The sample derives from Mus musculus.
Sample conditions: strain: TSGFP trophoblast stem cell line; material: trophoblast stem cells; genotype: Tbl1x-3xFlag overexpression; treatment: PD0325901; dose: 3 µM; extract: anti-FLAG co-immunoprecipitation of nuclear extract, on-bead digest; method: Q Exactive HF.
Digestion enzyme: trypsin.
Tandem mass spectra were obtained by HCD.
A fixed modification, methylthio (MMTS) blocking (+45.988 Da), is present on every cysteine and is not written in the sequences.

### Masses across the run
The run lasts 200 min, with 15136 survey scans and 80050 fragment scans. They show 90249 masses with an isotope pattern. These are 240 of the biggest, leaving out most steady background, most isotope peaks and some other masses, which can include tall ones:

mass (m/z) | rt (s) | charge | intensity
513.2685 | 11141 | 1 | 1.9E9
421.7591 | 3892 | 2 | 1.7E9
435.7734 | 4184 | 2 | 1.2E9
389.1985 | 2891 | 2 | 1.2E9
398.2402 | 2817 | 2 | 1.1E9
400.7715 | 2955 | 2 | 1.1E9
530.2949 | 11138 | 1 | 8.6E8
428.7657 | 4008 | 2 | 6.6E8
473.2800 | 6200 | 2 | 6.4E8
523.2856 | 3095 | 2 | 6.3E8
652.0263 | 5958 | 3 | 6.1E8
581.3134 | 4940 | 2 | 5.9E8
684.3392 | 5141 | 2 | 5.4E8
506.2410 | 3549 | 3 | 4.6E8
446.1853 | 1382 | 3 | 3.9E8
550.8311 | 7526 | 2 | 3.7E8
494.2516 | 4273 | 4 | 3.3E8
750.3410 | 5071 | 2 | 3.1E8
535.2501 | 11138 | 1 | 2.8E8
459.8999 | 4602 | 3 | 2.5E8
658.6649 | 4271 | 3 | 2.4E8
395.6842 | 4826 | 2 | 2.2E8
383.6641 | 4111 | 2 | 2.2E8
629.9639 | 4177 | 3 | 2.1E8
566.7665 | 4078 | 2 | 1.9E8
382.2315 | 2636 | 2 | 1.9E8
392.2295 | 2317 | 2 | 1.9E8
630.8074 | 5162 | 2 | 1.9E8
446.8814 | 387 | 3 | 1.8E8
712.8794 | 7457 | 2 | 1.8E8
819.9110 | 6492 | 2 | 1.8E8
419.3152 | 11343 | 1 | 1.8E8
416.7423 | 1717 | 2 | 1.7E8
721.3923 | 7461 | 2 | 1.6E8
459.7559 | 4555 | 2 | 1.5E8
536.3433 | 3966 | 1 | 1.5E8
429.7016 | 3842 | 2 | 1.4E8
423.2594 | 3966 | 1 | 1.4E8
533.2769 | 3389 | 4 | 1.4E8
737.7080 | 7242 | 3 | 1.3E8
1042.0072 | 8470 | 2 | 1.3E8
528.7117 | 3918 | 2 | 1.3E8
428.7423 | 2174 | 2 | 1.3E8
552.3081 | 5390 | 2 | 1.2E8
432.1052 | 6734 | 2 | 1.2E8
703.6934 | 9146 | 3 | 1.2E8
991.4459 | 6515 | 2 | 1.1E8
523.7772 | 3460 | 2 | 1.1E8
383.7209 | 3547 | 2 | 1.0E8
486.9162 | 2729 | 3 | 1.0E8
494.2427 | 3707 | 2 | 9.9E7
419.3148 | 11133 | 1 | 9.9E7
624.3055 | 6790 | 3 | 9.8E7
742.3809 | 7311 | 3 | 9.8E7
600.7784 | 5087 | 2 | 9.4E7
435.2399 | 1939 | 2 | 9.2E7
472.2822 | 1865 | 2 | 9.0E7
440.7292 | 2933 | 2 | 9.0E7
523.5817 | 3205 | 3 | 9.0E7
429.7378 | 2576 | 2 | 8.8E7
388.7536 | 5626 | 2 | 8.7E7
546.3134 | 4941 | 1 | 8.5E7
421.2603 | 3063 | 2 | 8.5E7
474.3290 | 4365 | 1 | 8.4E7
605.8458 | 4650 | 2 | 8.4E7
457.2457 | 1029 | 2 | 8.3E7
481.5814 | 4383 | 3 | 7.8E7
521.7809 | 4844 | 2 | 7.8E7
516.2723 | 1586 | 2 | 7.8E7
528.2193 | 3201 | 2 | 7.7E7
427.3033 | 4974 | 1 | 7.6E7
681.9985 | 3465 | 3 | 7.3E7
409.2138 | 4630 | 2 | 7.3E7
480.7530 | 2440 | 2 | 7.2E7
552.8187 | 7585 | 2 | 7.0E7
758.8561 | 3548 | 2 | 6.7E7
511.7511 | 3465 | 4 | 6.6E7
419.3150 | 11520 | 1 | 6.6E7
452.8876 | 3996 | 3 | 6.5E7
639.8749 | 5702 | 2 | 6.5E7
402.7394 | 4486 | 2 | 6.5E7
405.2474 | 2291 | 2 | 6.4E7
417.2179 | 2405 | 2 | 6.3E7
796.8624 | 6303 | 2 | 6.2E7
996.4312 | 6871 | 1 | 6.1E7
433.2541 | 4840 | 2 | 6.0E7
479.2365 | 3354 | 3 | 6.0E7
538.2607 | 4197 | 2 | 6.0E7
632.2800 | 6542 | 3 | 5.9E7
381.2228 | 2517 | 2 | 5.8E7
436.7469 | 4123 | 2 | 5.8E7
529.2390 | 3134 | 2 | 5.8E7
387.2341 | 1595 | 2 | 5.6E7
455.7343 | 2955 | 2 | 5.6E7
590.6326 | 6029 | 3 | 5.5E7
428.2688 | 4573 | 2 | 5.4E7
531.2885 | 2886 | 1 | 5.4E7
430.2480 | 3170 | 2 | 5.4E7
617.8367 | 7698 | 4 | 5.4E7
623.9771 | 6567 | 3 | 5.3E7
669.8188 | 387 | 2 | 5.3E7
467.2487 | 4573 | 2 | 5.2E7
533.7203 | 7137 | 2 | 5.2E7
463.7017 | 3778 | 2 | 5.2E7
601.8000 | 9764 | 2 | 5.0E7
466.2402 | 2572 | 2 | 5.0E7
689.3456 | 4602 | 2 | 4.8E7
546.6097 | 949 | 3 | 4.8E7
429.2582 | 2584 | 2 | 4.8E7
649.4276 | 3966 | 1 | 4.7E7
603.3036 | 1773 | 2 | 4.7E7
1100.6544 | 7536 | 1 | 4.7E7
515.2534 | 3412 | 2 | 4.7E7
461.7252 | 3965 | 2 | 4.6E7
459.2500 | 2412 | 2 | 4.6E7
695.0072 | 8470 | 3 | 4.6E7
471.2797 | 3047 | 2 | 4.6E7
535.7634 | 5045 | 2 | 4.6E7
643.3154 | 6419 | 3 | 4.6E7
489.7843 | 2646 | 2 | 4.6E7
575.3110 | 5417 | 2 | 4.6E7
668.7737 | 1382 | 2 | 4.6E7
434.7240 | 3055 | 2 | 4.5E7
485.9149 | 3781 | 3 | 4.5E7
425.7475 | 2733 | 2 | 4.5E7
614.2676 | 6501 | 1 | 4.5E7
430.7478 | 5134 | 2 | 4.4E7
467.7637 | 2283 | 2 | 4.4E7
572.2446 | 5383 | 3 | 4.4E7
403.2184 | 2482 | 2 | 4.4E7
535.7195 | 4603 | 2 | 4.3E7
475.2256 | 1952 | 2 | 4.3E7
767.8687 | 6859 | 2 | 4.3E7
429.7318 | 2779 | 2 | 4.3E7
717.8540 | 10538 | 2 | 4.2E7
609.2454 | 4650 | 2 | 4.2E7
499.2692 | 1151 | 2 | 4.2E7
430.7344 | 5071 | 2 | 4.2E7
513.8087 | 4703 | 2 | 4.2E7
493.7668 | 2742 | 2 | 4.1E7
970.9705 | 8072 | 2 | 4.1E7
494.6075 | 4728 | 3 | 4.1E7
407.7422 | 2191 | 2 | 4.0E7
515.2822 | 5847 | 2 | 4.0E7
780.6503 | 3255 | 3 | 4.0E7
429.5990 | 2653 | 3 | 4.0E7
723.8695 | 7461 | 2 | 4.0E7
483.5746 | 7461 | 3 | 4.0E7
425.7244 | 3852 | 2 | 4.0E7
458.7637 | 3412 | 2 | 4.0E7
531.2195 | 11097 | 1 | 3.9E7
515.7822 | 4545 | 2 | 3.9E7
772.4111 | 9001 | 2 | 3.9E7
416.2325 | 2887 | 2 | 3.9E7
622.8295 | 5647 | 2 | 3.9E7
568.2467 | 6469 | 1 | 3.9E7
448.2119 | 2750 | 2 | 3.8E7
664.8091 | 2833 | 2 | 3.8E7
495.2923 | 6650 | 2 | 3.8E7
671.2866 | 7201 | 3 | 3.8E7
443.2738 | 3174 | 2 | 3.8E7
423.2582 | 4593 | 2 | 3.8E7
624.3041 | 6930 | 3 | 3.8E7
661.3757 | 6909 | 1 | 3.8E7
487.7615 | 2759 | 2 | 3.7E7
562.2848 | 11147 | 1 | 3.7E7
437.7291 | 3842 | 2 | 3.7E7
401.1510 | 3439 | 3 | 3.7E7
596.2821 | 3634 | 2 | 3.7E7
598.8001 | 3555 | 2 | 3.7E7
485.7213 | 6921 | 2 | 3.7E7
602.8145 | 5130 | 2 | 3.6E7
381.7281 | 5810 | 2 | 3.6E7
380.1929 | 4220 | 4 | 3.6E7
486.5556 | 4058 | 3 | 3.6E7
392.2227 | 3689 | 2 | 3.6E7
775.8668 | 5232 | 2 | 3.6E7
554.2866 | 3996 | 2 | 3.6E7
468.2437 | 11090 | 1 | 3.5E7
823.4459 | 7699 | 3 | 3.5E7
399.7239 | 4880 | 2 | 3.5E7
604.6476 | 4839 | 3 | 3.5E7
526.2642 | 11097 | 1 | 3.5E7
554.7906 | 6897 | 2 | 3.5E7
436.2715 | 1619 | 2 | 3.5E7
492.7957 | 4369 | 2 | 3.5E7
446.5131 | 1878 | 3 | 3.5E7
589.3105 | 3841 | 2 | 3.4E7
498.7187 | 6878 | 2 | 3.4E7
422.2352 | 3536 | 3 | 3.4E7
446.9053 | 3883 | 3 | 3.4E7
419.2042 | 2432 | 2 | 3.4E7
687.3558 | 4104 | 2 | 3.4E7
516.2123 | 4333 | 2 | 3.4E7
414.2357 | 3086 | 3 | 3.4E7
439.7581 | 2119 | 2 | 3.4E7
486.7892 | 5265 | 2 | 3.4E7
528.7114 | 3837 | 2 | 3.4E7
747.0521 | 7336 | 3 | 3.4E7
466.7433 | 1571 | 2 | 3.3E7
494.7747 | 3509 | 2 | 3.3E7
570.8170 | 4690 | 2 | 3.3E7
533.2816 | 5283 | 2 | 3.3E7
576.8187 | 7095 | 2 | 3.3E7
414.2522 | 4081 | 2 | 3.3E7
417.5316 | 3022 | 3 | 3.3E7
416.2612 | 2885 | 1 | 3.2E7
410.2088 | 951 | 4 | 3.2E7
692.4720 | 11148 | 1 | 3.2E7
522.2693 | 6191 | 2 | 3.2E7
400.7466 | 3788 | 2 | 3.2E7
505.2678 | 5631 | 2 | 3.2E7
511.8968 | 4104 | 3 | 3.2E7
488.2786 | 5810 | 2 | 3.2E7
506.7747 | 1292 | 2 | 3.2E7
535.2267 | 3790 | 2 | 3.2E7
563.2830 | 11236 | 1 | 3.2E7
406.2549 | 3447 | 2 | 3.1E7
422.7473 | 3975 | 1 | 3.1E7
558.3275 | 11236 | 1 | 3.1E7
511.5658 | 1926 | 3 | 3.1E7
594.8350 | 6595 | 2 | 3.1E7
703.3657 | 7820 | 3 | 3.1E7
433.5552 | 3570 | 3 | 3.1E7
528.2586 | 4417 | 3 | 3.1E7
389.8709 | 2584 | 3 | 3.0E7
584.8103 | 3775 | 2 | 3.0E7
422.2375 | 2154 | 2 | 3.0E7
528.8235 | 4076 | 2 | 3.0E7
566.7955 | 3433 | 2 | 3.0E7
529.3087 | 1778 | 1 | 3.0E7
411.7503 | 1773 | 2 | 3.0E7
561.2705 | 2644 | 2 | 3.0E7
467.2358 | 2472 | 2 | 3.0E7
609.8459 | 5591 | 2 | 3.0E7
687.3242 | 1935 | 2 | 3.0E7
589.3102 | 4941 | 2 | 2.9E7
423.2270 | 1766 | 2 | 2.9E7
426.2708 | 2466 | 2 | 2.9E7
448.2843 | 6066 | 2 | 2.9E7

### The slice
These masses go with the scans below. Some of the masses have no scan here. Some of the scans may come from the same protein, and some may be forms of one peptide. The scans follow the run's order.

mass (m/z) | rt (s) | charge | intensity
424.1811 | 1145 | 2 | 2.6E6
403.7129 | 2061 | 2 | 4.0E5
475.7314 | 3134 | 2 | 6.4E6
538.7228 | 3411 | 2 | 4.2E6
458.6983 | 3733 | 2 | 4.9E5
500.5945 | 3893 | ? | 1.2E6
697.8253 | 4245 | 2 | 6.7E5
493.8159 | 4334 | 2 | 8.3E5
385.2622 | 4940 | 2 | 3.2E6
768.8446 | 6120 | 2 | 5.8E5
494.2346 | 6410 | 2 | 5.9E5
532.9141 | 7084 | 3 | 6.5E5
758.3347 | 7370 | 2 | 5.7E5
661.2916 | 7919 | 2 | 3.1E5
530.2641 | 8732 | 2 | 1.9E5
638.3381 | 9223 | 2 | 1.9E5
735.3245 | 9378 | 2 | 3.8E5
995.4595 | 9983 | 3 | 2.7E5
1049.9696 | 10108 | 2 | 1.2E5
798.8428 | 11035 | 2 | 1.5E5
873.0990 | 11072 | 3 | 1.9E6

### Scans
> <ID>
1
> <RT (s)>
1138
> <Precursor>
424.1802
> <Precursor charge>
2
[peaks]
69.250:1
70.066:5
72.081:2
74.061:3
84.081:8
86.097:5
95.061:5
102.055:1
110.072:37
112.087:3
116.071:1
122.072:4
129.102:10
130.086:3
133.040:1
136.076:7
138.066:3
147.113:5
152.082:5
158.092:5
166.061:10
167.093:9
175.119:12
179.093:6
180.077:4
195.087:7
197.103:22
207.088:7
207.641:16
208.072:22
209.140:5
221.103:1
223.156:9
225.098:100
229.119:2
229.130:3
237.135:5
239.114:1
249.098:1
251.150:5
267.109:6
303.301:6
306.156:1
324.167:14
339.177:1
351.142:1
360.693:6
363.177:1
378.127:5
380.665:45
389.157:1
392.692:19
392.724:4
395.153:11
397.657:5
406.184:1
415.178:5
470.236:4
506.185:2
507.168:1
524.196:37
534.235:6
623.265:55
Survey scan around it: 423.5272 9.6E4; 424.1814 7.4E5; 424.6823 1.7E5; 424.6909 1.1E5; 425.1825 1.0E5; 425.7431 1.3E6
Peak identities: 175.119: y1 +R | 395.153: y3 +CA | 524.196: y4 +E | 623.265: y5 +V | 380.665: y6^2+ +H | 225.098: b2 +SH | 324.167: b3 +V | 158.092: y1-17 | 229.130: y2-17 | 378.127: y3-17 | 506.185: y4-18 | 507.168: y4-17 | 207.088: b2-18 | 306.156: b3-18 | 197.103: a2 | 415.178: parent-18^2+ | 209.140: internal HV-28 | 229.119: internal VE | 237.135: internal HV | 72.081: Imm-V | 102.055: Imm-E | 110.072: Imm-H | 112.087: Imm-R-17
Peptide matches: {"SHVECAR": 0.99}
Source protein: WD40 repeat-containing protein SMU1 (Smu1, Q3UKJ7)

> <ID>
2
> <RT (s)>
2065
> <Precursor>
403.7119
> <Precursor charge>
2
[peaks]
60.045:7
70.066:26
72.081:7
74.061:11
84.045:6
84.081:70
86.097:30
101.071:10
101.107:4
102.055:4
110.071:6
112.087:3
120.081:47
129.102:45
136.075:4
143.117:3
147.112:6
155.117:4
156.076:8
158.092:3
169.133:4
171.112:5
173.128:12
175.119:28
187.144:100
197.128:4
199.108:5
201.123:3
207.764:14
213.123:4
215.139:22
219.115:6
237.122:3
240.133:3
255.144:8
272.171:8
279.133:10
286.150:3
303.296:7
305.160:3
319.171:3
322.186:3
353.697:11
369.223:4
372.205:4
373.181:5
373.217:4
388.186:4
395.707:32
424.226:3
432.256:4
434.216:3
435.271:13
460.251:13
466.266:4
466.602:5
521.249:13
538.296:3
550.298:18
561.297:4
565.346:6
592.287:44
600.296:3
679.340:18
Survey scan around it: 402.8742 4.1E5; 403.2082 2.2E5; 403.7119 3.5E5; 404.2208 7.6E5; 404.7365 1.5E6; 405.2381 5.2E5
Peak identities: 175.119: y1 +R | 434.216: y3 +MQ | 521.249: y4 +S | 592.287: y5 +A | 215.139: b2 +TL | 158.092: y1-17 | 286.150: y2-17 | 197.128: b2-18 | 74.061: a1 | 187.144: a2 | 60.045: Imm-S | 84.045: Imm-Q-17 | 86.097: Imm-L/I | 101.071: Imm-Q | 112.087: Imm-R-17
Peptide matches: {"TLASMQR": 0.95}
Source protein: Integrator complex subunit 2 (Ints2, Q80UK8)

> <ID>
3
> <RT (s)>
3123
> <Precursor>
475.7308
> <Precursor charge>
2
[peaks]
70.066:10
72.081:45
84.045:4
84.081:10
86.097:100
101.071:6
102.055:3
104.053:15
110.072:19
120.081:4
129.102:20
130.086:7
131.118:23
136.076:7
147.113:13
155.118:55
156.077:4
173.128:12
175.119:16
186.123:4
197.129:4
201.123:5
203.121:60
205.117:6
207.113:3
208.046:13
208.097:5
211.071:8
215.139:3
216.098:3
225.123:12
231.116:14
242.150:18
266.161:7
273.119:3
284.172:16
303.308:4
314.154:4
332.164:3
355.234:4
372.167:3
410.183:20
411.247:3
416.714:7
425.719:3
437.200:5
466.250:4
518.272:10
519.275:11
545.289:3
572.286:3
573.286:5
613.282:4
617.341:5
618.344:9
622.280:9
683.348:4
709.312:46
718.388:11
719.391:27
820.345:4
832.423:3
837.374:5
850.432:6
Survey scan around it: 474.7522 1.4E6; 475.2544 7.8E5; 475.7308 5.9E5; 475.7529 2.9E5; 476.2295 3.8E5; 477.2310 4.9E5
Peak identities: 175.119: y1 +R | 437.200: y3 +CL | 622.280: y5 +GQ | 709.312: y6 +S | 837.374: y7 +Q | 242.150: b2 +IQ | 820.345: y7-17 | 410.183: y7-18^2+ | 225.123: b2-17 | 273.119: internal QSG | 84.045: Imm-Q-17 | 86.097: Imm-L/I | 101.071: Imm-Q
Peptide matches: {"IQSGQCLR": 0.98}
Source protein: WD40 repeat-containing protein SMU1 (Smu1, Q3UKJ7)
Probably mixed in: VMTVSFHK/2 at m/z 474.75, with 147.113: y1 | 231.116: b2 | 284.172: y2 | 332.164: b3 | 518.272: y4 | 617.341: y5 | 718.388: y6

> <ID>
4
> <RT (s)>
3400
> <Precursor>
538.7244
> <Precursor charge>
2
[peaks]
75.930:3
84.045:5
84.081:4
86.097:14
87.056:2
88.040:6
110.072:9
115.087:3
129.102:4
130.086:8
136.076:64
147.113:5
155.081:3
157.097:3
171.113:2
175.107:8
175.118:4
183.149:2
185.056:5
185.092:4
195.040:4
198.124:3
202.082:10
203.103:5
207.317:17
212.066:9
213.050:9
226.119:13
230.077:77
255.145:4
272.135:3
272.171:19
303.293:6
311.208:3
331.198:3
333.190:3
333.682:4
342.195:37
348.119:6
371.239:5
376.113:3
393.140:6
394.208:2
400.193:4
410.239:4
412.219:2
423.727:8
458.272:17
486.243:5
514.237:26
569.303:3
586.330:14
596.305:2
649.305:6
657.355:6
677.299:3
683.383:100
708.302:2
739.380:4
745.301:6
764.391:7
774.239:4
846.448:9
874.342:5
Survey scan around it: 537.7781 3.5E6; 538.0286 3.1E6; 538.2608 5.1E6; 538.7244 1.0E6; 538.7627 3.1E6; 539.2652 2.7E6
Peak identities: 147.113: y1 +K | 596.305: y5 | 745.301: y6 +C | 874.342: y7 +E | 203.103: b2 +TT | 129.102: y1-18 | 130.086: y1-17 | 185.092: b2-18 | 175.107: a2 | 84.045: Imm-E-18 | 84.081: Imm-K-17 | 87.056: Imm-N
Peptide matches: {"TTECSNTFK": 0.90}
Source protein: WD40 repeat-containing protein SMU1 (Smu1, Q3UKJ7)

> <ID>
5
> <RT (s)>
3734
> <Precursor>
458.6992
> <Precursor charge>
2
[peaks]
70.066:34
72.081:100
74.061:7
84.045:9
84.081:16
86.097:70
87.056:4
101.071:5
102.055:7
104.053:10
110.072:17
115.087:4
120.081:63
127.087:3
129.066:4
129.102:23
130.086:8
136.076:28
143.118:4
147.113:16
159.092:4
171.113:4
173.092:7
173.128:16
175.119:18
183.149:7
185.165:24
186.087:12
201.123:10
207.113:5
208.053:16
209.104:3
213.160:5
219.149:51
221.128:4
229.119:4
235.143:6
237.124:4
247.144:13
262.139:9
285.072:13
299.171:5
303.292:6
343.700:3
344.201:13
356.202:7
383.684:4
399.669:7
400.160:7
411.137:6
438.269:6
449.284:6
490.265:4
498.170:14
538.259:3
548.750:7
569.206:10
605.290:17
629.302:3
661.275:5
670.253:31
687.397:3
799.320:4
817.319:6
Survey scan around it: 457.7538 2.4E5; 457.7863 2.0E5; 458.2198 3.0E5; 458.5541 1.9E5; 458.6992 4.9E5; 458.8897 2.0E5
Peak identities: 147.113: y1 +K | 262.139: y2 +D | 411.137: y3 +C | 498.170: y4 +S | 569.206: y5 +A | 670.253: y6 +T | 817.319: y7 +F | 247.144: b2 +VF | 129.102: y1-18 | 130.086: y1-17 | 400.160: y7-18^2+ | 219.149: a2 | 173.092: internal TA | 72.081: Imm-V | 74.061: Imm-T | 84.081: Imm-K-17 | 120.081: Imm-F
Peptide matches: {"VFTASCDK": 0.99}
Source protein: mRNA export factor (Rae1, Q8C570)

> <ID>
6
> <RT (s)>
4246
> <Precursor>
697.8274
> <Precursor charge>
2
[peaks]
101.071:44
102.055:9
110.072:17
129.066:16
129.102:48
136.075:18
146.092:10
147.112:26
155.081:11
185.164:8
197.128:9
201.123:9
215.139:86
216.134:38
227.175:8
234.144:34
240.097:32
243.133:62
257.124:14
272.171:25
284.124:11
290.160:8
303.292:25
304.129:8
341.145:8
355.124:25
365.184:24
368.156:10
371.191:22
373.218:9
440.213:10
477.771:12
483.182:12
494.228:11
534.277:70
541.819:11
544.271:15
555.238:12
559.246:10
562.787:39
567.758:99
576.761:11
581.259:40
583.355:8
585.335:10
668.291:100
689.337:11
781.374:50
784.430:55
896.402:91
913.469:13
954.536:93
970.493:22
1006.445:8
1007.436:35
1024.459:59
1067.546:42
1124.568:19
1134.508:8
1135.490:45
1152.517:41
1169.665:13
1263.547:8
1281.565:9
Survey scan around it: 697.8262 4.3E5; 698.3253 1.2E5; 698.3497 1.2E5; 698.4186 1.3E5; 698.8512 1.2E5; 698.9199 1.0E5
Peak identities: 147.112: y1 +K | 234.144: y2 +S | 365.184: y3 +M | 494.228: y4 +E | 581.259: y5 +S | 668.291: y6 +S | 781.374: y7 +L | 896.402: y8 +D | 1024.459: y9 +Q | 1152.517: y10 +Q | 576.761: y10^2+ | 1281.565: y11 +E | 243.133: b2 +LE | 371.191: b3 +Q | 129.102: y1-18 | 216.134: y2-18 | 1006.445: y9-18 | 1007.436: y9-17 | 1134.508: y10-18 | 1135.490: y10-17 | 567.758: y10-18^2+ | 1263.547: y11-18 | 215.139: a2 | 201.123: internal LS | 257.124: internal QQ | 101.071: Imm-Q | 102.055: Imm-E
Peptide matches: {"LEQQDLSSEMSK": 0.99}
Source protein: General transcription factor 3C polypeptide 2 (Gtf3c2, Q8BL74)
Probably mixed in: GDVGPGESGGPLTPR/2 at m/z 698.35, with 272.171: y2 | 373.218: y3 | 583.355: y5 | 784.430: y8 | 913.469: y9 | 970.493: y10 | 1067.546: y11 | 1124.568: y12

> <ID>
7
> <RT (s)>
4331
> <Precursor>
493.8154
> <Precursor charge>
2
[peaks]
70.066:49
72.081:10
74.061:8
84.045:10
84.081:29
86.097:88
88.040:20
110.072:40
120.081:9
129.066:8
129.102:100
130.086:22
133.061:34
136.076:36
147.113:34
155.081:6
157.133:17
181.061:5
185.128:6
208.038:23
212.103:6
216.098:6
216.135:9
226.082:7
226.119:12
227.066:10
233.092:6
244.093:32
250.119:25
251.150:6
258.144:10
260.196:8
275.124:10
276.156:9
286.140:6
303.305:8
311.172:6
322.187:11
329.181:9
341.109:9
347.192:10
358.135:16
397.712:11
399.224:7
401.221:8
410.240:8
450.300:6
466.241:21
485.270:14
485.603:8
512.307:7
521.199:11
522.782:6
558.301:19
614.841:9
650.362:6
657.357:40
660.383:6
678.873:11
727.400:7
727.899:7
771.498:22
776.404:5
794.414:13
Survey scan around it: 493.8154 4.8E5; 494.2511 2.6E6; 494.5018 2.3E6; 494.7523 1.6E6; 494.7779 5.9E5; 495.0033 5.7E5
Peak identities: 147.113: y1 +K | 260.196: y2 +L | 771.498: y7 | 450.300: y8^2+ +K | 216.135: b2 +SK | 129.102: y1-18 | 130.086: y1-17 | 84.081: Imm-K-17 | 86.097: Imm-L/I | 88.040: Imm-D
Peptide matches: {"SKGDLLLLK": 0.95}
Source protein: General transcription factor 3C polypeptide 2 (Gtf3c2, Q8BL74)
Probably mixed in: DQNYPGAIAIHHPNVAEK/4 at m/z 494.25, with 244.093: b2 | 276.156: y2 | 347.192: y3 | 358.135: b3 | 521.199: b4 | 657.357: y6 | 794.414: y7

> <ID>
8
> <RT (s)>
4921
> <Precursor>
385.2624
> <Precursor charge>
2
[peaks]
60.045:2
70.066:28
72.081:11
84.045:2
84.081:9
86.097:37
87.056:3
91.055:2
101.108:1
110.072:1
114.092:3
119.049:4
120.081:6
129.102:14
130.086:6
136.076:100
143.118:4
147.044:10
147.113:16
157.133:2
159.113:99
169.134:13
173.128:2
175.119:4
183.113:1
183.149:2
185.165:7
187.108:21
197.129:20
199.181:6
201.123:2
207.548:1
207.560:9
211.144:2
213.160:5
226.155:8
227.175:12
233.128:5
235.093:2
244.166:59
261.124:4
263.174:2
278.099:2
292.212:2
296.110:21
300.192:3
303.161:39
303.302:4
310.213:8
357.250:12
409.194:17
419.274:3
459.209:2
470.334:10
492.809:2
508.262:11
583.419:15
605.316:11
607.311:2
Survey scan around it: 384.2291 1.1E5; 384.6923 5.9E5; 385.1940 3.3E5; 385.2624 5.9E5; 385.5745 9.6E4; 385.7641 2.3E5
Peak identities: 147.113: y1 +K | 244.166: y2 +P | 357.250: y3 +L | 470.334: y4 +L | 583.419: y5 +I | 292.212: y5^2+ | 187.108: b2 +SV | 300.192: b3 +I | 129.102: y1-18 | 130.086: y1-17 | 226.155: y2-18 | 60.045: a1 | 159.113: a2 | 183.149: internal LP-28 | 185.165: internal VI-28 | 199.181: internal IL-28 | 211.144: internal LP | 213.160: internal VI | 227.175: internal IL | 70.066: Imm-P | 72.081: Imm-V | 84.081: Imm-K-17 | 86.097: Imm-L/I | 101.108: Imm-K
Peptide matches: {"SVILLPK": 0.98}
Source protein: WD40 repeat-containing protein SMU1 (Smu1, Q3UKJ7)

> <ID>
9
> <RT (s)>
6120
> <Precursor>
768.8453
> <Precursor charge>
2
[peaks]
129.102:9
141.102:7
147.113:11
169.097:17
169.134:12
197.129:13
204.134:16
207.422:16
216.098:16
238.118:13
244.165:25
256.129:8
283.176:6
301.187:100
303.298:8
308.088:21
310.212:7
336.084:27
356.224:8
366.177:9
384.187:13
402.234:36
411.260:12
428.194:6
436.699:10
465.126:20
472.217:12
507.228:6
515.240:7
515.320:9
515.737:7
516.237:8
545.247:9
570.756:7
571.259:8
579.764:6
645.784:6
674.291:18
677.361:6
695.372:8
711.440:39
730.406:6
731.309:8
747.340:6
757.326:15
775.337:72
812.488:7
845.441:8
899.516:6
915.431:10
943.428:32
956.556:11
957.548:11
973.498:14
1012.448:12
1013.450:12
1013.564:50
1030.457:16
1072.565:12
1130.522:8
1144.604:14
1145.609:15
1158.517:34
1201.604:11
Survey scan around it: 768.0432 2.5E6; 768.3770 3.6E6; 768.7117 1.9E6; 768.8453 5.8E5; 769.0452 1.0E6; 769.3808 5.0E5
Peak identities: 147.113: y1 +K | 244.165: y2 +P | 730.406: y7 | 845.441: y8 +D | 973.498: y9 +Q | 1072.565: y10 +V | 1201.604: y11 +E | 336.084: b2 +CW | 465.126: b3 +E | 129.102: y1-18 | 308.088: a2
Peptide matches: {"CWEVQDSGQTIPK": 0.98}
Source protein: mRNA export factor (Rae1, Q8C570)
Probably mixed in: SRWDETPASQMGGSTPVLTPGK/3 at m/z 768.04, with 204.134: y2 | 301.187: y3 | 402.234: y4 | 515.320: y5 | 545.247: b4 | 674.291: b5 | 711.440: y7 | 775.337: b6 | 812.488: y8 | 899.516: y9 | 943.428: b8 | 1013.564: y11 | 1030.457: b9 | 1144.604: y12 | 1158.517: b10

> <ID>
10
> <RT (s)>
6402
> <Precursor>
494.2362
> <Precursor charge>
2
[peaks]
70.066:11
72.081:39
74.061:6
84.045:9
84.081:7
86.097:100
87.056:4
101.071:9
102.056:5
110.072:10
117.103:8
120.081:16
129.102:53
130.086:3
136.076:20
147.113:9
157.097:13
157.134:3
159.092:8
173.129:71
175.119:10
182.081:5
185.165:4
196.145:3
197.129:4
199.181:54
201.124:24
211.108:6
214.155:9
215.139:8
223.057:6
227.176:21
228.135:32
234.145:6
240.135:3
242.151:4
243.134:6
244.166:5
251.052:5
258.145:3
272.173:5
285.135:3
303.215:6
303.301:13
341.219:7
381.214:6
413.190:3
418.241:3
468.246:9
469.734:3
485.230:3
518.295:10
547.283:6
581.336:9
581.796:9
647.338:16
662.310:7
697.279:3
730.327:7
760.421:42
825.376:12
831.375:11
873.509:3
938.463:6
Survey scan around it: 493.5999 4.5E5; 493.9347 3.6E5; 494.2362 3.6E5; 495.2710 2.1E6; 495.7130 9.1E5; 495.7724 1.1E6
Peak identities: 147.113: y1 +K | 234.145: y2 +S | 381.214: y3 +F | 468.246: y4 +S | 581.336: y5 +L | 730.327: y6 +C | 831.375: y7 +T | 157.097: b2 +GV | 258.145: b3 +T | 130.086: y1-17 | 240.135: b3-18 | 129.102: a2 | 485.230: parent-18^2+ | 72.081: Imm-V | 74.061: Imm-T | 84.081: Imm-K-17 | 86.097: Imm-L/I | 120.081: Imm-F
Peptide matches: {"GVTCLSFSK": 0.99}
Source protein: WD40 repeat-containing protein SMU1 (Smu1, Q3UKJ7)

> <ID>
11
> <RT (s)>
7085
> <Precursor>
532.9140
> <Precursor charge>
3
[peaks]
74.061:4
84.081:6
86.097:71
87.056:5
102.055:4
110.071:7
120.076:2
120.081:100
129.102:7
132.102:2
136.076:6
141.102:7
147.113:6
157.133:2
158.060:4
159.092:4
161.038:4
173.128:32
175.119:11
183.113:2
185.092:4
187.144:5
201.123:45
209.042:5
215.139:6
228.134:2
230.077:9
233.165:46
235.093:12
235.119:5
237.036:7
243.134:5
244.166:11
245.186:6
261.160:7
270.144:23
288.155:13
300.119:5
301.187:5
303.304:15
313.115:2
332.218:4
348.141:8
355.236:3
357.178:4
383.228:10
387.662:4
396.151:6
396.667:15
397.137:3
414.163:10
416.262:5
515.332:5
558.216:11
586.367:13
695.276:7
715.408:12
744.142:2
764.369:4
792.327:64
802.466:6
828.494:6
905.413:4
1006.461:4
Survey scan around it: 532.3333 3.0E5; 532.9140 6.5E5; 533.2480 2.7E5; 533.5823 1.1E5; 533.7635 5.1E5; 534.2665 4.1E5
Peak identities: 175.119: y1 +R | 558.216: y4 +SCF | 695.276: y5 +H | 348.141: y5^2+ | 792.327: y6 +P | 396.667: y6^2+ | 905.413: y7 +L | 1006.461: y8 +T | 261.160: b2 +FL | 387.662: y6-18^2+ | 233.165: a2 | 187.144: internal TL-28 | 209.042: internal SC-28 | 215.139: internal TL | 228.134: internal LN | 230.077: internal ND | 235.119: internal PH | 237.036: internal SC | 74.061: Imm-T | 86.097: Imm-L/I | 87.056: Imm-N | 110.071: Imm-H | 120.081: Imm-F
Peptide matches: {"FLNDTTLPHSCFR": 0.99}
Source protein: Unconventional myosin-Ib (Myo1b, P46735)

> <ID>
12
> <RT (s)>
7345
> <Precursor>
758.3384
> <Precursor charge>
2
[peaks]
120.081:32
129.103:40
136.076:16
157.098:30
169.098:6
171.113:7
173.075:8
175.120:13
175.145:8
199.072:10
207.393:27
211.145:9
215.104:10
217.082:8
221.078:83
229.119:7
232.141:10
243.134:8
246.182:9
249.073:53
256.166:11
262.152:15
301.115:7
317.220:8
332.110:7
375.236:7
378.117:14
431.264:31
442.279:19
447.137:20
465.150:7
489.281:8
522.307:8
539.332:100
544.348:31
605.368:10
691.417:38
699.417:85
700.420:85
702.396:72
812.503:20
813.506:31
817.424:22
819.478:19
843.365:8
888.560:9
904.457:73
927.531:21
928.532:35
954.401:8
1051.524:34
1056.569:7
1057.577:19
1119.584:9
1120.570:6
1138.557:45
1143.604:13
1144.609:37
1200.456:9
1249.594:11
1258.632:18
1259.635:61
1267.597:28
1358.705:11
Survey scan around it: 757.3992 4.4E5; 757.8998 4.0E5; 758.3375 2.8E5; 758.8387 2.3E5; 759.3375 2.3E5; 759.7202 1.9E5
Peak identities: 175.120: y1 +R | 232.141: y2 +G | 442.279: y4 +PL | 539.332: y5 +P | 702.396: y6 +Y | 817.424: y7 +D | 904.457: y8 +S | 1051.524: y9 +F | 1138.557: y10 +S | 1267.597: y11 +E | 249.073: b2 +CV | 378.117: b3 +E | 465.150: b4 +S | 522.307: y5-17 | 1249.594: y11-18 | 447.137: b4-18 | 221.078: a2 | 171.113: internal LG | 199.072: internal ES-18 | 211.145: internal PL | 217.082: internal ES | 229.119: internal VE | 120.081: Imm-F | 136.076: Imm-Y
Peptide matches: {"CVESFSDYPPLGR": 0.90}
Source protein: Elongation factor 1-alpha 1 (Eef1a1, P10126)

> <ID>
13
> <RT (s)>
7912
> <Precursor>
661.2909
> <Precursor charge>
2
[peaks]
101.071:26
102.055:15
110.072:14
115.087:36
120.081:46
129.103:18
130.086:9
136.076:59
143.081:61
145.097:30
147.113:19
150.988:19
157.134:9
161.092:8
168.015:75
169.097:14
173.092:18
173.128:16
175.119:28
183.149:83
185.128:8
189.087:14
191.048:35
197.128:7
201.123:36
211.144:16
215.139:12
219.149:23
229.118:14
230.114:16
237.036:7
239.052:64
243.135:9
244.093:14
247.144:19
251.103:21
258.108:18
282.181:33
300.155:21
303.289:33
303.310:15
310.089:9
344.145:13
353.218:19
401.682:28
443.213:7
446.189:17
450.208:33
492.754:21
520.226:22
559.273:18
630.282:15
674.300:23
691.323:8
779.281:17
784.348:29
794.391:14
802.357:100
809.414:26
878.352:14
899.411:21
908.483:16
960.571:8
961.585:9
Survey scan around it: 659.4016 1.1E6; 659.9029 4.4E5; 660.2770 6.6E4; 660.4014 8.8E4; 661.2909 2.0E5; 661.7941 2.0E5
Peak identities: 168.015: y1 +C | 239.052: y2 +A | 310.089: y3 +A | 520.226: y5 +PI | 189.087: b2 +TS | 446.189: b4 +EQ | 559.273: b5 +L | 674.300: b6 +D | 802.357: b7 +Q | 899.411: b8 +P | 784.348: b7-18 | 161.092: a2 | 282.181: internal PIA | 353.218: internal PIAA | 101.071: Imm-Q | 102.055: Imm-E
Peptide matches: {"TSEQLDQPIAAC": 0.99}
Source protein: mRNA export factor (Rae1, Q8C570)

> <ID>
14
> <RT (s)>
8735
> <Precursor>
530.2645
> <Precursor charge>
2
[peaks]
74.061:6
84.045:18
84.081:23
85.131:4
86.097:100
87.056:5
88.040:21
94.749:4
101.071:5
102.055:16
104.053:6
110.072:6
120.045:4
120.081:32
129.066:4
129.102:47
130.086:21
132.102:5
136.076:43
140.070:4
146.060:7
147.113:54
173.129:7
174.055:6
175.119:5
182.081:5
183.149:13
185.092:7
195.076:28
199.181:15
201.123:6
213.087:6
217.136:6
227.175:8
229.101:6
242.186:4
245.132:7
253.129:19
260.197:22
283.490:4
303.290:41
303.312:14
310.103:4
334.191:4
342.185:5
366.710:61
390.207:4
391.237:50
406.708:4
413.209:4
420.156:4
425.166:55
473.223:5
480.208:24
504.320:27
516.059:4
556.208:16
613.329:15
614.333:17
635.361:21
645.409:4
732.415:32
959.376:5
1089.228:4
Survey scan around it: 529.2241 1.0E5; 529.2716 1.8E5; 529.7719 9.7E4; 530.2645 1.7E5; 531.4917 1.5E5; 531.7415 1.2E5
Peak identities: 147.113: y1 +K | 260.197: y2 +L | 391.237: y3 +M | 504.320: y4 +I | 635.361: y5 +M | 732.415: y6 +P | 366.710: y6^2+ | 213.087: b2 +[-17.0265]-QT | 425.166: b4 +DP | 556.208: b5 +M | 129.102: y1-18 | 130.086: y1-17 | 242.186: y2-18 | 195.076: b2-18 | 310.103: b3-18 | 84.045: a1 | 185.092: a2 | 217.136: internal MI-28 | 229.101: internal PM | 245.132: internal MI | 342.185: internal PMI | 473.223: internal PMIM | 74.061: Imm-T | 84.081: Imm-K-17 | 86.097: Imm-L/I | 88.040: Imm-D | 101.071: Imm-Q | 104.053: Imm-M
Peptide matches: {"[-17.0265]-QTDPMIMLK": 0.99}
Source protein: WD40 repeat-containing protein SMU1 (Smu1, Q3UKJ7)

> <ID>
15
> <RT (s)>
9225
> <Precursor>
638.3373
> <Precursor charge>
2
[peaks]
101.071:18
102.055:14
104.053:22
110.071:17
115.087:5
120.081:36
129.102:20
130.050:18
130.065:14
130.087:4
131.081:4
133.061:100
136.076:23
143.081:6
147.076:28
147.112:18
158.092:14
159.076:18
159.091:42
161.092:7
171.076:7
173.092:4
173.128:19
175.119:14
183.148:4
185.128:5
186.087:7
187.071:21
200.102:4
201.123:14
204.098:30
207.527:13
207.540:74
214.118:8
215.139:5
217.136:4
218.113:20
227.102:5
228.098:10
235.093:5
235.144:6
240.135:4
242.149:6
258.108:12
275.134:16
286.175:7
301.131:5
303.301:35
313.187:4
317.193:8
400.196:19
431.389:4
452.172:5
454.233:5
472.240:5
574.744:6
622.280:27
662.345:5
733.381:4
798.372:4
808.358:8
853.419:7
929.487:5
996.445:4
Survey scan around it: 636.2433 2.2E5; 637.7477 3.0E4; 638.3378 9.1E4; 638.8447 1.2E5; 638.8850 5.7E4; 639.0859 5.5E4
Peak identities: none made
Peptide matches: unknown

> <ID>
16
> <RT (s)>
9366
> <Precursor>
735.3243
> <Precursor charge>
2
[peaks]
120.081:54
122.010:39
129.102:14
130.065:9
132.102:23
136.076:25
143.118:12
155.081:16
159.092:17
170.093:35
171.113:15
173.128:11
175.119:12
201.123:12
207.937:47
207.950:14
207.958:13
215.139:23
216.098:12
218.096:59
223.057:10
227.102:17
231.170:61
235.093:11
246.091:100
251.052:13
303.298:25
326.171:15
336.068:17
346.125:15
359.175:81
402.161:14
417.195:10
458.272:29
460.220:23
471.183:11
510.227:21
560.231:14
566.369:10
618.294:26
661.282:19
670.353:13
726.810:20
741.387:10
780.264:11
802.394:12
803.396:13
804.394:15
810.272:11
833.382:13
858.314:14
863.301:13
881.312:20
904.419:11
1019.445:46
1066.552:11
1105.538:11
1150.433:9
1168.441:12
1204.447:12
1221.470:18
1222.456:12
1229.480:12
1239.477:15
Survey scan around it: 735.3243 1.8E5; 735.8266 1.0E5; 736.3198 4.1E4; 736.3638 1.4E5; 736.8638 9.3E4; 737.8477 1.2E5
Peak identities: 132.102: y1 +L | 231.170: y2 +V | 246.091: b2 +NM | 359.175: b3 +I | 460.220: b4 +T | 618.294: b6 +GT | 833.382: b8 +SQ | 904.419: b9 +A | 1019.445: b10 +D | 1168.441: b11 +C | 1239.477: b12 +A | 1150.433: b11-18 | 1221.470: b12-18 | 1222.456: b12-17 | 218.096: a2 | 726.810: parent-17^2+ | 336.068: internal ADC | 402.161: internal SQAD
Peptide matches: {"NMITGTSQADCAVL": 0.99}
Source protein: Elongation factor 1-alpha 1 (Eef1a1, P10126) (or a close relative)

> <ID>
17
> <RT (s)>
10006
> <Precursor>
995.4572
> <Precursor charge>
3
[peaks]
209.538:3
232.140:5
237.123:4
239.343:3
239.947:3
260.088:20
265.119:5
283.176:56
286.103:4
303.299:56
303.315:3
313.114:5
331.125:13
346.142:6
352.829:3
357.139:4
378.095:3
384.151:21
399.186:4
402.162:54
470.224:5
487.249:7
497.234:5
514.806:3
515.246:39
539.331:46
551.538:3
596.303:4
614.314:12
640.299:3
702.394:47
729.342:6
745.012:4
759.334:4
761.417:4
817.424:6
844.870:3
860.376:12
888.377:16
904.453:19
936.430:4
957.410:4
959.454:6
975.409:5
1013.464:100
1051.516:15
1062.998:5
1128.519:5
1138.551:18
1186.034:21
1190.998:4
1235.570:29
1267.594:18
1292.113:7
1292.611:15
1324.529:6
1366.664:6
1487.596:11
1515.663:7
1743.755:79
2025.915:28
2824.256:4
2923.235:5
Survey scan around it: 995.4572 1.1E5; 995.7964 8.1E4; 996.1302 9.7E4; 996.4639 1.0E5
Against scan 12, the neutral mass is about 1468.69 Da heavier. Shared peaks include that scan's y2, y5, y6, y7, y8, y9, y10 and y11.
Peak identities: 232.140: y2 +GR | 539.331: y5 +PPL | 702.394: y6 +Y | 817.424: y7 +D | 904.453: y8 +S | 1051.516: y9 +F | 1138.551: y10 +S | 1267.594: y11 +E | 1366.664: y12 +V | 1515.663: y13 +C | 1743.755: y15 +PM | 936.430: y16^2+ +K | 2025.915: y18 +PG | 1013.464: y18^2+ | 1062.998: y19^2+ +V | 1128.519: y20^2+ +M | 1186.034: y21^2+ +D | 1235.570: y22^2+ +V | 1292.113: y23^2+ +I | 260.088: b3 +SGD | 331.125: b4 +A | 402.162: b5 +A | 515.246: b6 +I | 614.314: b7 +V | 729.342: b8 +D | 860.376: b9 +M | 959.454: b10 +V | 313.114: b4-18 | 384.151: b5-18 | 497.234: b6-18 | 596.303: b7-18 | 487.249: a6 | 283.176: internal PGK | 346.142: internal VDM | 378.095: internal PMC | 1292.611: y23^2+ isotope
Peptide matches: {"SGDAAIVDMVPGKPMCVESFSDYPPLGR": 0.99}
Source protein: Elongation factor 1-alpha 1 (Eef1a1, P10126)

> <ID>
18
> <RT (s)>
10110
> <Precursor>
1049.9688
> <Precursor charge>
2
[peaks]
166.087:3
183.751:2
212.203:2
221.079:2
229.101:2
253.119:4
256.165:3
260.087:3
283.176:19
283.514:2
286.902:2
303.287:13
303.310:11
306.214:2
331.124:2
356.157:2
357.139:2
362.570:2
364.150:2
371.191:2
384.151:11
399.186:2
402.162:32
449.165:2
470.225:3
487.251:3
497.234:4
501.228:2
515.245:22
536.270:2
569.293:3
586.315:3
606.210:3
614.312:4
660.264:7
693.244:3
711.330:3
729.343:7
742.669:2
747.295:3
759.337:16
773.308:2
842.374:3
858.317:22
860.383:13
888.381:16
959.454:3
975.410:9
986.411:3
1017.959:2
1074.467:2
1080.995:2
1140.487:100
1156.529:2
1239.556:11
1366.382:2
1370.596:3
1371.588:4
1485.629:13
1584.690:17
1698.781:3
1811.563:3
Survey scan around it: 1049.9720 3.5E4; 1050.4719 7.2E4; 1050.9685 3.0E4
Relative to scan 17, the neutral mass is about 885.43 Da lighter. Shared peaks include scan 17's b3, b4, b5, b6, b7, b8, b9 and b10. Shifted by that mass: scan 17's y9 to 166.087 (y1 here), y10 to 253.119 (y2 here), y15 to 858.317 (y7 here), y18 to 1140.487 (y10 here).
Peak identities: 166.087: y1 +F | 253.119: y2 +S | 858.317: y7 | 986.411: y8 +K | 1140.487: y10 +PG | 1239.556: y11 +V | 1370.596: y12 +M | 1485.629: y13 +D | 1584.690: y14 +V | 260.087: b3 +SGD | 331.124: b4 +A | 402.162: b5 +A | 515.245: b6 +I | 614.312: b7 +V | 729.343: b8 +D | 860.383: b9 +M | 959.454: b10 +V | 364.150: y3-18 | 384.151: b5-18 | 497.234: b6-18 | 711.330: b8-18 | 842.374: b9-18 | 487.251: a6 | 586.315: a7 | 229.101: internal PM | 256.165: internal AAI | 283.176: internal PGK | 371.191: internal DAAI | 606.210: internal PMCVE | 660.264: internal PGKPMC | 693.244: internal PMCVES | 1371.588: y12 isotope
Peptide matches: {"SGDAAIVDMVPGKPMCVESF": 0.99}
Source protein: Elongation factor 1-alpha 1 (Eef1a1, P10126)

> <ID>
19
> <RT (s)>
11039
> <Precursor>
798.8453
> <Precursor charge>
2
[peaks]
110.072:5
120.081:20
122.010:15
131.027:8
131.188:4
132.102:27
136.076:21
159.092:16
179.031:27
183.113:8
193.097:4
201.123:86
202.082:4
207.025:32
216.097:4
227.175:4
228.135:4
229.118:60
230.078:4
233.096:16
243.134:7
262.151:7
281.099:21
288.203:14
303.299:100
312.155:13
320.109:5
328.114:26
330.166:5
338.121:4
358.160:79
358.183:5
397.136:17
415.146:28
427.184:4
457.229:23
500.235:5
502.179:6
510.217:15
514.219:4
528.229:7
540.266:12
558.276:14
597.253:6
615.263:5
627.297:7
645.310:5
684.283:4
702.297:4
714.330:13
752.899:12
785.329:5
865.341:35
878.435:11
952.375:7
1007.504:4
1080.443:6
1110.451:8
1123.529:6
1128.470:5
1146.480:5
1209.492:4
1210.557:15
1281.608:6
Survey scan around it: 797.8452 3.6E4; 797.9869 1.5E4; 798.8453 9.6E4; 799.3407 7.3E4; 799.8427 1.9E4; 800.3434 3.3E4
Peak identities: 132.102: y1 +L | 281.099: y2 +C | 338.121: y3 +G | 865.341: y8 | 952.375: y9 +S | 229.118: b2 +DI | 358.160: b3 +E | 457.229: b4 +V | 558.276: b5 +T | 645.310: b6 +S | 1146.480: b11 | 320.109: y3-18 | 540.266: b5-18 | 627.297: b6-18 | 714.330: b7-18 | 1128.470: b11-18 | 201.123: a2 | 330.166: a3 | 179.031: internal GC-28 | 207.025: internal GC | 243.134: internal IE | 328.114: internal PDD | 415.146: internal SPDD | 528.229: internal PDDSI
Peptide matches: {"DIEVTSSPDDSIGCL": 0.99}
Source protein: mRNA export factor (Rae1, Q8C570)

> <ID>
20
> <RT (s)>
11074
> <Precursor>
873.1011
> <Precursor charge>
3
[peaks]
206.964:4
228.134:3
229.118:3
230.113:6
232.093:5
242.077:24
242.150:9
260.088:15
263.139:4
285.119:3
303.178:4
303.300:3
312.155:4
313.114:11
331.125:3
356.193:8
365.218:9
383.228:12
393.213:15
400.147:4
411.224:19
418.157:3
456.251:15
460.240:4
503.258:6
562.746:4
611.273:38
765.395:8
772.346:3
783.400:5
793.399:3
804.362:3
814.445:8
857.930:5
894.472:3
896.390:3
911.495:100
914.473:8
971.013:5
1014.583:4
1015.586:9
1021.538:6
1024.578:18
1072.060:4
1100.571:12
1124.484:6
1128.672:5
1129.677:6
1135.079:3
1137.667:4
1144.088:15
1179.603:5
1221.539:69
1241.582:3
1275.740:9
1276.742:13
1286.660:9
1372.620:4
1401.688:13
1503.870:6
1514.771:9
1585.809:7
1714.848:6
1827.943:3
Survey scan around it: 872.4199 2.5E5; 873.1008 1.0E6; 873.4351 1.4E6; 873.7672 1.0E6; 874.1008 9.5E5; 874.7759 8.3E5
Peak identities: 460.240: y4 | 814.445: y7 +PTR | 911.495: y8 +P | 456.251: y8^2+ | 1024.578: y9 +L | 1137.667: y10 +I | 1286.660: y11 +C | 1401.688: y12 +D | 1514.771: y13 +L | 1585.809: y14 +A | 1714.848: y15 +E | 857.930: y15^2+ | 1827.943: y16 +L | 914.473: y16^2+ | 971.013: y17^2+ +L | 1021.538: y18^2+ +T | 1072.060: y19^2+ +T | 1100.571: y20^2+ +G | 1144.088: y21^2+ +S | 1179.603: y22^2+ +A | 260.088: b3 +DGS | 331.125: b4 +A | 418.157: b5 +S | 894.472: y8-17 | 1135.079: y21-18^2+ | 242.077: b3-18 | 313.114: b4-18 | 400.147: b5-18 | 772.346: b9-18 | 232.093: a3 | 229.118: internal LD
Peptide matches: {"DGSASGTTLLEALDCILPPTRPTDK": 0.99}
Source protein: Elongation factor 1-alpha 1 (Eef1a1, P10126)

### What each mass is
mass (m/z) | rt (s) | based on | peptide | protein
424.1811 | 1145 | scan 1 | SHVECAR | Smu1
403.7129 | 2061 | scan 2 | TLASMQR | Ints2
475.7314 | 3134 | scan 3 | IQSGQCLR | Smu1
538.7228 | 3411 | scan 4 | TTECSNTFK | Smu1
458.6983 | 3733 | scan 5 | VFTASCDK | Rae1
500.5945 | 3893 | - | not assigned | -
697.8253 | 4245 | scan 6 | LEQQDLSSEMSK | Gtf3c2
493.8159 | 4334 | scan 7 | SKGDLLLLK | Gtf3c2
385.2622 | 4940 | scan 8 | SVILLPK | Smu1
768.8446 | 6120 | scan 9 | CWEVQDSGQTIPK | Rae1
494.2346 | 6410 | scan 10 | GVTCLSFSK | Smu1
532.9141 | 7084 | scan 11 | FLNDTTLPHSCFR | Myo1b
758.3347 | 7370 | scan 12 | CVESFSDYPPLGR | Eef1a1
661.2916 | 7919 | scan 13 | TSEQLDQPIAAC | Rae1
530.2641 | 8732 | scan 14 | [-17.0265]-QTDPMIMLK | Smu1
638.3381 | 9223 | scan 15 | not assigned | -
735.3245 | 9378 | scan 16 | NMITGTSQADCAVL | Eef1a1 (or a close relative)
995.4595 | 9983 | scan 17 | SGDAAIVDMVPGKPMCVESFSDYPPLGR | Eef1a1
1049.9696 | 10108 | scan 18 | SGDAAIVDMVPGKPMCVESF | Eef1a1
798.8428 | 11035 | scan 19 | DIEVTSSPDDSIGCL | Rae1
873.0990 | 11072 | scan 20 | DGSASGTTLLEALDCILPPTRPTDK | Eef1a1

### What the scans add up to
- Scans 1, 3, 4, 8, 10 and 14: 6 peptides of WD40 repeat-containing protein SMU1 (Smu1, Q3UKJ7). These scans cover residues 99-107, 215-221, 293-300, 309-317, 380-388 and 402-408 of its 513 residues.
- Scans 5, 9, 13 and 19: 4 peptides of mRNA export factor (Rae1, Q8C570). These scans cover residues 31-45, 68-80, 101-108 and 310-321 of its 368 residues.
- Scans 6 and 7: 2 peptides of General transcription factor 3C polypeptide 2 (Gtf3c2, Q8BL74). These scans cover residues 77-88 and 145-153 of its 907 residues.
- Scans 12, 16, 17, 18 and 20: 5 peptides of Elongation factor 1-alpha 1 (Eef1a1, P10126). These scans cover residues 101-114, 220-244 and 396-423 of its 462 residues. 1 of the peptides could also come from a close relative.